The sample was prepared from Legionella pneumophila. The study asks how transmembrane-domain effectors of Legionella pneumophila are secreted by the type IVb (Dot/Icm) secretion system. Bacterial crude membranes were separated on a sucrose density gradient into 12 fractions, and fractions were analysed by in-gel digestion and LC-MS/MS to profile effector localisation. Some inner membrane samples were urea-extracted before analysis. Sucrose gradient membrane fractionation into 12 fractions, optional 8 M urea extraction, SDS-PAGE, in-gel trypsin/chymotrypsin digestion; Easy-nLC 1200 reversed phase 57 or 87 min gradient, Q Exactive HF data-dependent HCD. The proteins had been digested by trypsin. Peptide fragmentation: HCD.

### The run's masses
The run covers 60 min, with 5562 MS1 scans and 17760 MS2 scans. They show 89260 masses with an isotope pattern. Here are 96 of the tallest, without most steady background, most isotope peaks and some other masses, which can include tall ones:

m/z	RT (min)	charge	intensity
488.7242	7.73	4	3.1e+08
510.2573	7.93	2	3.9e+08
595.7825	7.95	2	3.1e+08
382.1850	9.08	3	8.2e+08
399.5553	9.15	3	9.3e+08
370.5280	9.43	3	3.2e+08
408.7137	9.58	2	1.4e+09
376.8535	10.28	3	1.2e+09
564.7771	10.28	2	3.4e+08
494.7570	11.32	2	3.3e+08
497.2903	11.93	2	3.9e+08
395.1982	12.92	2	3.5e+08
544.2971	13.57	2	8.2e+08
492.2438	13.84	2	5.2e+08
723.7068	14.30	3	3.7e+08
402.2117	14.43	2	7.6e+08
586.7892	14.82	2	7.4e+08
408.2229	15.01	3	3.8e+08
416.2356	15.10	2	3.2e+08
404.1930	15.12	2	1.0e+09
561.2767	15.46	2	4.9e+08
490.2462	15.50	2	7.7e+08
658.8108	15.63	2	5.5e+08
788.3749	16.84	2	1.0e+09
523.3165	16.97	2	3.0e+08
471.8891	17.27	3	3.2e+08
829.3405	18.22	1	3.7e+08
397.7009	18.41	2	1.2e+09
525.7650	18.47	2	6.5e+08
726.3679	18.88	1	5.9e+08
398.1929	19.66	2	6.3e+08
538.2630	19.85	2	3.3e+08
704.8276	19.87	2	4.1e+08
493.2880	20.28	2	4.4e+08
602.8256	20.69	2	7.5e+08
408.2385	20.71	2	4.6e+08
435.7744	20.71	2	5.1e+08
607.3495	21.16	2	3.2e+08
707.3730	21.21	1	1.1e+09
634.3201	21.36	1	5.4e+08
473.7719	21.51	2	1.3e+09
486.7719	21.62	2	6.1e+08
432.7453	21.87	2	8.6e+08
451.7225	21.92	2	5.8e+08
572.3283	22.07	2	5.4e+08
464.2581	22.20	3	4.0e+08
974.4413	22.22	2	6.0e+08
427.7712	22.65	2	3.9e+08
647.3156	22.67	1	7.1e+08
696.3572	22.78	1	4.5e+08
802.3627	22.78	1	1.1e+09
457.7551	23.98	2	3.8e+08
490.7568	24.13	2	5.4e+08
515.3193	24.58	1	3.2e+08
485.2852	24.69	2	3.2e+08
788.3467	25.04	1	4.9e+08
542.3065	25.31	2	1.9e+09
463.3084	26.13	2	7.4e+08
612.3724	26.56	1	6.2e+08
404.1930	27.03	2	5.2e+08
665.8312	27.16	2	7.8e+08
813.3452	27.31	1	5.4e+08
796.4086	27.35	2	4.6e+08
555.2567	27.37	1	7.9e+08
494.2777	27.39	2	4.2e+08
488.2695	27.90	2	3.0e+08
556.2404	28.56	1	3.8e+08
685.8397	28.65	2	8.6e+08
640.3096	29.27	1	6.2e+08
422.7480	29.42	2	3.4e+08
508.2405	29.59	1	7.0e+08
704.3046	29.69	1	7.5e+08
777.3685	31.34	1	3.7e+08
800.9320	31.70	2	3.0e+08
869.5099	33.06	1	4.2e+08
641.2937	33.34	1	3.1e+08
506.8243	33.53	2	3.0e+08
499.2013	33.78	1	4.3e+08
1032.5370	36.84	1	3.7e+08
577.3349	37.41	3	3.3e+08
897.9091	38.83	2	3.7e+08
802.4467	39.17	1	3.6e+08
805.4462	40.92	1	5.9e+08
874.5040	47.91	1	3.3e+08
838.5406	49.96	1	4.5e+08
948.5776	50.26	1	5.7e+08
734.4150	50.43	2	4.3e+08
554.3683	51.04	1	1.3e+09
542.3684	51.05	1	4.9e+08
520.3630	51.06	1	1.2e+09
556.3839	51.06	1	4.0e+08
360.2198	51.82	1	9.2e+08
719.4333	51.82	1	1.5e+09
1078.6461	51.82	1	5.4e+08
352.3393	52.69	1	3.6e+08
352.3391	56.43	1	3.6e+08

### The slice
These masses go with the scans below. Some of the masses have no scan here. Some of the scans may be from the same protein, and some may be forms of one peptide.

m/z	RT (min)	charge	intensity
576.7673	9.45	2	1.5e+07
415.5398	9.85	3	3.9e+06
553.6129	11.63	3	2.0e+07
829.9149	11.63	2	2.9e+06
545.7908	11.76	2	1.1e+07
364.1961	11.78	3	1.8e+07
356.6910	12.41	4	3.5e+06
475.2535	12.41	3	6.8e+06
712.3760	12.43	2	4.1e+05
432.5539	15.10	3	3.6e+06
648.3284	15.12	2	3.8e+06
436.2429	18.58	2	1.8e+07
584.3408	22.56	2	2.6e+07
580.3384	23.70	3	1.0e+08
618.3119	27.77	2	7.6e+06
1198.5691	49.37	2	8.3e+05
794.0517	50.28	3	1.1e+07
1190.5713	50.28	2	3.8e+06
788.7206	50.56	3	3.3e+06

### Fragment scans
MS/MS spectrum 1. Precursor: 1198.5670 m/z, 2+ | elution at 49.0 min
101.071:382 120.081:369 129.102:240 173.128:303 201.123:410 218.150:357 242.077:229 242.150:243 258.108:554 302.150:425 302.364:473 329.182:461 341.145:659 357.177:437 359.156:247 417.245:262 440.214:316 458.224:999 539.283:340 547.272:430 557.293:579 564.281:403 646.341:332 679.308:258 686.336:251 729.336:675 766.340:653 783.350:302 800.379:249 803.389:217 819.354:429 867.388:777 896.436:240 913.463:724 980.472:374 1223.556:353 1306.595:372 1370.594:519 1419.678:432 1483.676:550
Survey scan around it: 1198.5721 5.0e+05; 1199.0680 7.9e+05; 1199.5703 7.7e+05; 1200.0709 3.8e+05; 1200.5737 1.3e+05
Sequence: SLQEVENIIM[+15.9949]DQLTSDM[+15.9949]AQAK
Confidence: near certain
Peak assignments: 101.07 -> imm(Q); 129.10 -> y1-H2O; 173.13 -> a2; 201.12 -> b2; 218.15 -> y2; 242.15 -> int(LQ); 258.11 -> int(QE); 329.18 -> b3; 357.18 -> int(QEV); 417.25 -> y4; 440.21 -> b4-H2O; 458.22 -> b4; 539.28 -> b5-H2O; 557.29 -> b5; 564.28 -> y5; 679.31 -> y6; 686.34 -> b6; 766.34 -> y7; 783.35 -> b7-NH3; 800.38 -> b7; 803.39 -> y8-CH4SO; 867.39 -> y8; 896.44 -> b8-NH3; 913.46 -> b8; 980.47 -> y9; 1223.56 -> y11; 1306.60 -> y12-CH4SO; 1370.59 -> y12; 1419.68 -> y13-CH4SO; 1483.68 -> y13

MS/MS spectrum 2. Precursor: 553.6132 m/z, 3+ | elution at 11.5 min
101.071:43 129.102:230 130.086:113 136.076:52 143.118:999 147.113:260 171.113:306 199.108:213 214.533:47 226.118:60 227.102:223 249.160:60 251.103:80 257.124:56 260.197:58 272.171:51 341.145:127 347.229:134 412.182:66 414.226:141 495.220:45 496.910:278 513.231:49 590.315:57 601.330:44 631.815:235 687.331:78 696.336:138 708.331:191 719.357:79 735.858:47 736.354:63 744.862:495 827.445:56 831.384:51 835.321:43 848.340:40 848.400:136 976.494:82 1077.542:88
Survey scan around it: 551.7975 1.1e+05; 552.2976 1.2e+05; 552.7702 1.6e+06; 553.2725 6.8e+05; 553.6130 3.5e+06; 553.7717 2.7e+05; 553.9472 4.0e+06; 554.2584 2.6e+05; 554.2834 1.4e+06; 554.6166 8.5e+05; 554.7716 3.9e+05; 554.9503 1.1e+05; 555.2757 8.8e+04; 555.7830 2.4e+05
Sequence: AVPENATKEEQDSIK
Confidence: near certain
Peak assignments: 101.07 -> imm(Q); 129.10 -> y1-H2O; 130.09 -> y1-NH3; 143.12 -> a2; 147.11 -> y1; 171.11 -> b2; 199.11 -> int(PE-CO); 227.10 -> int(PE); 260.20 -> y2; 341.15 -> int(PEN); 347.23 -> y3; 412.18 -> int(PENA); 496.91 -> y13+++; 513.23 -> int(PENAT); 590.32 -> y5; 631.82 -> y11++; 687.33 -> y12-H2O++; 696.34 -> y12++; 719.36 -> y6; 735.86 -> y13-H2O++; 736.35 -> y13-NH3++; 744.86 -> y13++; 848.40 -> y7; 976.49 -> y8; 1077.54 -> y9

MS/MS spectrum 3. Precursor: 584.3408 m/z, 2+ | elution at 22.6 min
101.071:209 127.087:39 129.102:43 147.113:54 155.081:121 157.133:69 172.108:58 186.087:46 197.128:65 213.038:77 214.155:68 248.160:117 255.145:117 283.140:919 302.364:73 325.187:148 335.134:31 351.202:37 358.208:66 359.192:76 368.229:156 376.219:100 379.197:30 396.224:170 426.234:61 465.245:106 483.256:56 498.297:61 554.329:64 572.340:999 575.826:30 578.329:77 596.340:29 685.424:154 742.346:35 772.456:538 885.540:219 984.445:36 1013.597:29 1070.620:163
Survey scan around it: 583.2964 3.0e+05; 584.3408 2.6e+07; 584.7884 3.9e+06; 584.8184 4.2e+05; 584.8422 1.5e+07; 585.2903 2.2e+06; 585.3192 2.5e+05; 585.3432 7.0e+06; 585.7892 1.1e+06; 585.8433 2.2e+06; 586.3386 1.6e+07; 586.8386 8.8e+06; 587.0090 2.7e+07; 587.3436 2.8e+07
Sequence: PGQISIPVQTK
Confidence: near certain
Peak assignments: 101.07 -> imm(Q); 127.09 -> a2; 129.10 -> y1-H2O; 147.11 -> y1; 155.08 -> b2; 186.09 -> int(GQ); 197.13 -> int(PV); 248.16 -> y2; 255.15 -> a3; 283.14 -> b3; 325.19 -> int(PVQ); 358.21 -> y3-H2O; 359.19 -> y3-NH3; 368.23 -> a4; 376.22 -> y3; 379.20 -> b4-NH3; 396.22 -> b4; 426.23 -> int(PVQT); 465.25 -> b5-H2O; 483.26 -> b5; 498.30 -> y9-H2O++; 554.33 -> y5-H2O; 572.34 -> y5; 575.83 -> precursor-NH3++; 578.33 -> b6-H2O; 596.34 -> b6; 685.42 -> y6; 772.46 -> y7; 885.54 -> y8; 1013.60 -> y9; 1070.62 -> y10

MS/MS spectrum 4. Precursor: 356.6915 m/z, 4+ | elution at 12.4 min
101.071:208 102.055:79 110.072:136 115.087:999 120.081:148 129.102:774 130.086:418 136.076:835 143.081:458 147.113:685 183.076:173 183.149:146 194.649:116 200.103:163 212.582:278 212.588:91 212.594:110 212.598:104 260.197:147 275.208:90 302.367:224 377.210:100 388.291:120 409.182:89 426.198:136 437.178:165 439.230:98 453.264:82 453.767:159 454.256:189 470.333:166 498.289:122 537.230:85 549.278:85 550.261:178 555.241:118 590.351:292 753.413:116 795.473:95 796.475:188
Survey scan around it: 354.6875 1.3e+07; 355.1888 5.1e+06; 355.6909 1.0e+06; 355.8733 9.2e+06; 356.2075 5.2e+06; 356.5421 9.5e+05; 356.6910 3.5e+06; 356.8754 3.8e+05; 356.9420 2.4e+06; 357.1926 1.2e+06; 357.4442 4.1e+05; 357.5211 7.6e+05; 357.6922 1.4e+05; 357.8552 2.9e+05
Sequence: QKADEVYSDLKK
Confidence: very likely
Peak assignments: 101.07 -> a1; 102.06 -> imm(E); 120.08 -> b2-H2O++; 129.10 -> y1-H2O; 130.09 -> y1-NH3; 136.08 -> imm(Y); 147.11 -> y1; 194.65 -> y3++; 275.21 -> y2; 377.21 -> y6++; 388.29 -> y3; 426.20 -> b4-NH3; 555.24 -> b5-NH3; 590.35 -> y5; 753.41 -> y6

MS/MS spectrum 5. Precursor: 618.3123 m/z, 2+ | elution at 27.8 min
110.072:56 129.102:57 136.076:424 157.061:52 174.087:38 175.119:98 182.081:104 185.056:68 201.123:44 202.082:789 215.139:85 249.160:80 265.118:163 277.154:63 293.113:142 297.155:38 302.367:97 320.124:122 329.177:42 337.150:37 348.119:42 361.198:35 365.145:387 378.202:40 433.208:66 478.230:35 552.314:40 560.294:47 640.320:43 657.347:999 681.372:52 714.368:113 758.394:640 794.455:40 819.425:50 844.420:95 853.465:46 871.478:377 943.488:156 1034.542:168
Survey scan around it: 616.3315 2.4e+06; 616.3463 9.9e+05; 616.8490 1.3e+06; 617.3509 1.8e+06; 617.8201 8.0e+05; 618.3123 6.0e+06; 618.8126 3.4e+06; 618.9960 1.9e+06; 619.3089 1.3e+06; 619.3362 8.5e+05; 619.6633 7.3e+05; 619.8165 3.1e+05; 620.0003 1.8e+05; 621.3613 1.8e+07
Sequence: SNYLTPAQWR
Confidence: near certain
Peak assignments: 136.08 -> imm(Y); 174.09 -> a2; 175.12 -> y1; 185.06 -> b2-NH3; 202.08 -> b2; 215.14 -> int(LT); 249.16 -> int(YL-CO); 277.15 -> int(YL); 297.16 -> int(PAQ); 329.18 -> y5++; 337.15 -> a3; 348.12 -> b3-NH3; 361.20 -> y2; 365.15 -> b3; 378.20 -> int(YLT); 478.23 -> b4; 560.29 -> y4; 640.32 -> y5-NH3; 657.35 -> y5; 758.39 -> y6; 853.47 -> y7-H2O; 871.48 -> y7; 1034.54 -> y8

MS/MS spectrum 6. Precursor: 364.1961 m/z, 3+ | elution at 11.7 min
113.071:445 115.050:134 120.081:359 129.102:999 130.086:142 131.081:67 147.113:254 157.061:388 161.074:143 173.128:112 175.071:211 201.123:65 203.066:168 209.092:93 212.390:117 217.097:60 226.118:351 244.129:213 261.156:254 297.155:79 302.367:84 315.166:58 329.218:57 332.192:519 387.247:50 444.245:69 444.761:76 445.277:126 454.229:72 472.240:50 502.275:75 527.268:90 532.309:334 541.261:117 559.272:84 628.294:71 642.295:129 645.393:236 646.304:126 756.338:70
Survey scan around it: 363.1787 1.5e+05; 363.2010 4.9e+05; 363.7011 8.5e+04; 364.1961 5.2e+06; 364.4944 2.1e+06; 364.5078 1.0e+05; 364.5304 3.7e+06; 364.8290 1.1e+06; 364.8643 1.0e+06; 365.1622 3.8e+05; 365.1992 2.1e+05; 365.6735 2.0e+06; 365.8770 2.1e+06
Sequence: SDDKLSIANK
Confidence: near certain
Peak assignments: 129.10 -> y1-H2O; 130.09 -> y1-NH3; 131.08 -> y2++; 147.11 -> y1; 173.13 -> int(LS-CO); 175.07 -> a2; 201.12 -> int(LS); 203.07 -> b2; 244.13 -> y2-NH3; 261.16 -> y2; 315.17 -> y3-NH3; 329.22 -> int(KLS); 332.19 -> y3; 387.25 -> y7++; 444.25 -> int(DKLS); 444.76 -> y8++; 445.28 -> y4; 472.24 -> int(DDKL); 502.28 -> y9++; 532.31 -> y5; 541.26 -> b5-H2O; 559.27 -> b5; 628.29 -> b6-H2O; 645.39 -> y6; 646.30 -> b6

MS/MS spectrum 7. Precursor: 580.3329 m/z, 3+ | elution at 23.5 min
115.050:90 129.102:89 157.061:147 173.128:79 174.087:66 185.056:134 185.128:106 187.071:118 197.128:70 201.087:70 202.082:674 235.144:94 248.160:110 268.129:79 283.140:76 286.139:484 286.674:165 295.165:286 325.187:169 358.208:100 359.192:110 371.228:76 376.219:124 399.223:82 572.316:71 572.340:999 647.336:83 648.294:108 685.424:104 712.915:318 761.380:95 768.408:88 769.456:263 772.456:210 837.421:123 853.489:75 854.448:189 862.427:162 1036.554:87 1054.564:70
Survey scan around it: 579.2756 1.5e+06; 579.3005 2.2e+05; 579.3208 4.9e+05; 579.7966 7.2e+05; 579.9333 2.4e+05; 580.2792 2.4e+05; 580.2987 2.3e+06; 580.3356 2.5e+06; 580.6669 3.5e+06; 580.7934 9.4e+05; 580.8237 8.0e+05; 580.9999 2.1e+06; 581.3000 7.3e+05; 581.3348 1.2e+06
Compared with scan 3, the neutral mass is about 571.31 Da heavier. Recurring here: that scan's y2, y3, y5, y6 and y7. Moved by the same mass: that scan's b3 to 854.45 (b8 here), b5 to 1054.56 (b10 here).
Sequence: SNLTRPGQISIPVQTK
Confidence: near certain
Peak assignments: 129.10 -> y1-H2O; 174.09 -> a2; 185.06 -> b2-NH3; 197.13 -> int(PV); 202.08 -> b2; 248.16 -> y2; 283.14 -> int(PGQ); 286.67 -> y5++; 325.19 -> int(PVQ); 358.21 -> y3-H2O; 359.19 -> y3-NH3; 376.22 -> y3; 572.32 -> b5; 572.34 -> y5; 685.42 -> y6; 712.92 -> y13++; 769.46 -> y14++; 772.46 -> y7; 837.42 -> b8-NH3; 854.45 -> b8; 1036.55 -> b10-H2O; 1054.56 -> b10

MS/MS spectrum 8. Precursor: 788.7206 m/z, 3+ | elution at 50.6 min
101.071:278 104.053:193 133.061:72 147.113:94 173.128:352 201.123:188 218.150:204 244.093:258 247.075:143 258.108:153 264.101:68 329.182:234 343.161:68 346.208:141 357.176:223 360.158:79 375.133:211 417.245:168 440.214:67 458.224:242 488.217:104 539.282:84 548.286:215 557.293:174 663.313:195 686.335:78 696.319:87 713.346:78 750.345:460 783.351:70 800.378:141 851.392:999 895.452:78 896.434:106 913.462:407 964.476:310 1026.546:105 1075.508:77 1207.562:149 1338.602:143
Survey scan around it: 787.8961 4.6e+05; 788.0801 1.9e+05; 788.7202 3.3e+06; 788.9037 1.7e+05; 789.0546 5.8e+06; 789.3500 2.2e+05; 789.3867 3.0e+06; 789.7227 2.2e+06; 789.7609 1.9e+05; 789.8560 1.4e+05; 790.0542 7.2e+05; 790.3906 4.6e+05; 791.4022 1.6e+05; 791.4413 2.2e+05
Relative to scan 1, this peptide measures about 31.98 Da lighter. Shared peaks include that scan's b3, b4, b5, b6, b7, b8, y2 and y4. Shifted by that mass: scan 1's y12 to 1338.60.
Sequence: SLQEVENIIMDQLTSDMAQAK
Confidence: near certain
Peak assignments: 101.07 -> imm(Q); 104.05 -> imm(M); 147.11 -> y1; 173.13 -> a2; 201.12 -> b2; 218.15 -> y2; 244.09 -> int(EN); 247.08 -> int(MD); 258.11 -> int(QE); 329.18 -> b3; 343.16 -> int(VEN); 346.21 -> y3; 357.18 -> int(QEV); 360.16 -> int(IMD); 375.13 -> int(MDQ); 417.25 -> y4; 440.21 -> b4-H2O; 458.22 -> b4; 488.22 -> int(IMDQ); 539.28 -> b5-H2O; 548.29 -> y5; 557.29 -> b5; 663.31 -> y6; 686.34 -> b6; 750.35 -> y7; 783.35 -> b7-NH3; 800.38 -> b7; 851.39 -> y8; 895.45 -> b8-H2O; 896.43 -> b8-NH3; 913.46 -> b8; 964.48 -> y9; 1026.55 -> b9; 1075.51 -> y10-NH3; 1207.56 -> y11; 1338.60 -> y12

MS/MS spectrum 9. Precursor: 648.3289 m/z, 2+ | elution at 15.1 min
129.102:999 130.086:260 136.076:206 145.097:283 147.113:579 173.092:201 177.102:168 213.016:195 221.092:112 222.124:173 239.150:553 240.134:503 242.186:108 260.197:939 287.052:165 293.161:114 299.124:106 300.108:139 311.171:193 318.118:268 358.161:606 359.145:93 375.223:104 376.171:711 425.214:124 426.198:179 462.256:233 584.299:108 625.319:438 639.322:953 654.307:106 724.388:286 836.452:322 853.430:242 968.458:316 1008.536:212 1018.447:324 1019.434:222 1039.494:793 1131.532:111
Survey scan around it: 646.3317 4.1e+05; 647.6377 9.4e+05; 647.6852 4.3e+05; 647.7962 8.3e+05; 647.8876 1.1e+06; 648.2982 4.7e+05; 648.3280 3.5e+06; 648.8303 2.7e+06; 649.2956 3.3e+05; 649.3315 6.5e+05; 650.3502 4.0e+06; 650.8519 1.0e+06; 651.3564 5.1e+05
Against scan 4, this peptide measures about 128.09 Da lighter. Shared peaks include scan 4's y1. Moved by the same mass: that scan's y3 to 260.20 (y2 here), y5 to 462.26 (y4 here), y6 to 625.32 (y5 here).
Sequence: QKADEVYSDLK
Confidence: near certain
Peak assignments: 129.10 -> y1-H2O; 130.09 -> y1-NH3; 136.08 -> imm(Y); 147.11 -> y1; 239.15 -> b2-H2O; 240.13 -> b2-NH3; 242.19 -> y2-H2O; 260.20 -> y2; 311.17 -> b3-NH3; 375.22 -> y3; 425.21 -> b4-H2O; 426.20 -> b4-NH3; 462.26 -> y4; 584.30 -> y10++; 625.32 -> y5; 639.32 -> precursor-H2O++; 654.31 -> b6-NH3; 724.39 -> y6; 853.43 -> y7; 968.46 -> y8; 1018.45 -> b9-H2O; 1019.43 -> b9-NH3; 1039.49 -> y9; 1131.53 -> b10-H2O

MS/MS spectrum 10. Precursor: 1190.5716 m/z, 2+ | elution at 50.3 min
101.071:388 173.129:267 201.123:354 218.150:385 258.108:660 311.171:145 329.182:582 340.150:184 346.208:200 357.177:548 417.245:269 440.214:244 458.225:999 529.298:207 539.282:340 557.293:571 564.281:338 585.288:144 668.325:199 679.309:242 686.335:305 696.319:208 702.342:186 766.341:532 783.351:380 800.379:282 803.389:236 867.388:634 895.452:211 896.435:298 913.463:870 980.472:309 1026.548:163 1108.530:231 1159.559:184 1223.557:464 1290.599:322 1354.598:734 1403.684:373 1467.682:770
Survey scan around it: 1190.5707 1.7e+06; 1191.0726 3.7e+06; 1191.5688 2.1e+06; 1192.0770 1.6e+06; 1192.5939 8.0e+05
Relative to scan 1, the neutral mass is about 15.99 Da lighter. Recurring here: that scan's y2, y4, y5, y6, y7, y8, y9 and y11. Moved by the same mass: scan 1's y12 to 1354.60, y13 to 1467.68.
Sequence: SLQEVENIIMDQLTSDM[+15.9949]AQAK
Confidence: near certain
Peak assignments: 101.07 -> imm(Q); 173.13 -> a2; 201.12 -> b2; 218.15 -> y2; 258.11 -> int(QE); 311.17 -> b3-H2O; 329.18 -> b3; 346.21 -> y3; 357.18 -> int(QEV); 417.25 -> y4; 440.21 -> b4-H2O; 458.23 -> b4; 529.30 -> a5; 539.28 -> b5-H2O; 557.29 -> b5; 564.28 -> y5; 668.33 -> b6-H2O; 679.31 -> y6; 686.34 -> b6; 702.34 -> y7-CH4SO; 766.34 -> y7; 783.35 -> b7-NH3; 800.38 -> b7; 803.39 -> y8-CH4SO; 867.39 -> y8; 895.45 -> b8-H2O; 896.44 -> b8-NH3; 913.46 -> b8; 980.47 -> y9; 1026.55 -> b9; 1108.53 -> y10; 1159.56 -> y11-CH4SO; 1223.56 -> y11; 1290.60 -> y12-CH4SO; 1354.60 -> y12; 1403.68 -> y13-CH4SO; 1467.68 -> y13

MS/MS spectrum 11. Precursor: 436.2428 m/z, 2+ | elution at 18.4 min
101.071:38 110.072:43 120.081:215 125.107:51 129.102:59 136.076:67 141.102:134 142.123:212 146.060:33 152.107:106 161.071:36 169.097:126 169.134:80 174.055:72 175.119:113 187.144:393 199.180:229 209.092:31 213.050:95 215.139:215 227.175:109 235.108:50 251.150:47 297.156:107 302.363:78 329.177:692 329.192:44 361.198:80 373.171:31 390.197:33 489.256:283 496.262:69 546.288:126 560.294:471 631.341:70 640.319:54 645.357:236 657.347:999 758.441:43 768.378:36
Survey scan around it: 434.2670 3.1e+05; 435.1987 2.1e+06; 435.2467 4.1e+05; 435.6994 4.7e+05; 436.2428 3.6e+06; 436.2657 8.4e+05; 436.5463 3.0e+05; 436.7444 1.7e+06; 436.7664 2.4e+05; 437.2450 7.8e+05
Compared with scan 5, this peptide measures about 364.14 Da lighter. Shared peaks include that scan's y1, y2, y4, y5 and y5++.
Sequence: LTPAQWR
Confidence: near certain
Peak assignments: 101.07 -> imm(Q); 141.10 -> int(PA-CO); 169.10 -> int(PA); 175.12 -> y1; 187.14 -> a2; 215.14 -> b2; 297.16 -> int(PAQ); 329.18 -> y5++; 361.20 -> y2; 489.26 -> y3; 560.29 -> y4; 640.32 -> y5-NH3; 657.35 -> y5

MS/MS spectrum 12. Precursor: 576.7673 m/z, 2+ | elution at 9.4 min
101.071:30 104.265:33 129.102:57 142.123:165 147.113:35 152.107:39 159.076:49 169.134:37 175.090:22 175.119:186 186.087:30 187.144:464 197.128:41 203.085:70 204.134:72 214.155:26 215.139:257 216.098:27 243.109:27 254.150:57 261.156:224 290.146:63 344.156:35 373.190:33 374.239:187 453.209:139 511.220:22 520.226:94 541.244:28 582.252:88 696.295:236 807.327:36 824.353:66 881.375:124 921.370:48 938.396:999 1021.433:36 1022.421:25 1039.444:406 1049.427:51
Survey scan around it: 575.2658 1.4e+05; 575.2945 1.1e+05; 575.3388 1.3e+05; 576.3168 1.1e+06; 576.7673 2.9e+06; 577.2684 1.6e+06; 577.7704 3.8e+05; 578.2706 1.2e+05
Sequence: ITGGQNEYDR
Confidence: near certain
Peak assignments: 101.07 -> imm(Q); 159.08 -> int(TG); 175.12 -> y1; 186.09 -> int(GQ); 187.14 -> a2; 197.13 -> b2-H2O; 215.14 -> b2; 216.10 -> int(TGG); 243.11 -> int(QN); 254.15 -> b3-H2O; 290.15 -> y2; 344.16 -> int(TGGQ); 453.21 -> y3; 511.22 -> y9-H2O++; 520.23 -> y9++; 582.25 -> y4; 696.30 -> y5; 807.33 -> y6-NH3; 824.35 -> y6; 881.38 -> y7; 921.37 -> y8-NH3; 938.40 -> y8; 1021.43 -> y9-H2O; 1022.42 -> y9-NH3; 1039.44 -> y9

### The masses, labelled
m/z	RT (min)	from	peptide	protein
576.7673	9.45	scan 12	ITGGQNEYDR	Periplasmic chaperone PpiD (A0AAN5PJ34)
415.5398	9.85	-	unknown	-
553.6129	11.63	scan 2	AVPENATKEEQDSIK	Periplasmic chaperone PpiD (A0AAN5PJ34)
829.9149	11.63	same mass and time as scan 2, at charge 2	AVPENATKEEQDSIK	Periplasmic chaperone PpiD (A0AAN5PJ34)
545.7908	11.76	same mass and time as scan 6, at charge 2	SDDKLSIANK	Periplasmic chaperone PpiD (A0AAN5PJ34)
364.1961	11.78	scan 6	SDDKLSIANK	Periplasmic chaperone PpiD (A0AAN5PJ34)
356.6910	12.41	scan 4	QKADEVYSDLKK	Periplasmic chaperone PpiD (A0AAN5PJ34)
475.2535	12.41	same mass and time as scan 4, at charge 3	QKADEVYSDLKK	Periplasmic chaperone PpiD (A0AAN5PJ34)
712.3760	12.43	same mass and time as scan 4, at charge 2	QKADEVYSDLKK	Periplasmic chaperone PpiD (A0AAN5PJ34)
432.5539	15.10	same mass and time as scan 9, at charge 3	QKADEVYSDLK	Periplasmic chaperone PpiD (A0AAN5PJ34)
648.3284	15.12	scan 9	QKADEVYSDLK	Periplasmic chaperone PpiD (A0AAN5PJ34)
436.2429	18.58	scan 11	LTPAQWR	Periplasmic chaperone PpiD (A0AAN5PJ34)
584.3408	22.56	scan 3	PGQISIPVQTK	Periplasmic chaperone PpiD (A0AAN5PJ34)
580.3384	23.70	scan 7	SNLTRPGQISIPVQTK	Periplasmic chaperone PpiD (A0AAN5PJ34)
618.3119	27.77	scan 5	SNYLTPAQWR	Periplasmic chaperone PpiD (A0AAN5PJ34)
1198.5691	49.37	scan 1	SLQEVENIIM[+15.9949]DQLTSDM[+15.9949]AQAK	Periplasmic chaperone PpiD (A0AAN5PJ34)
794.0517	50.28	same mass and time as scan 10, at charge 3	SLQEVENIIMDQLTSDM[+15.9949]AQAK	Periplasmic chaperone PpiD (A0AAN5PJ34)
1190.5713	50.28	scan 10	SLQEVENIIMDQLTSDM[+15.9949]AQAK	Periplasmic chaperone PpiD (A0AAN5PJ34)
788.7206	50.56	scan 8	SLQEVENIIMDQLTSDMAQAK	Periplasmic chaperone PpiD (A0AAN5PJ34)

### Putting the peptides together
- Scans 1, 2, 3, 4, 5, 6, 7, 8, 9, 10, 11 and 12: 10 peptides of Periplasmic chaperone PpiD (JBJ86_07665, A0AAN5PJ34). These scans cover residues 256-265, 272-298, 311-320, 326-335, 338-353 and 371-391 of its 624 residues.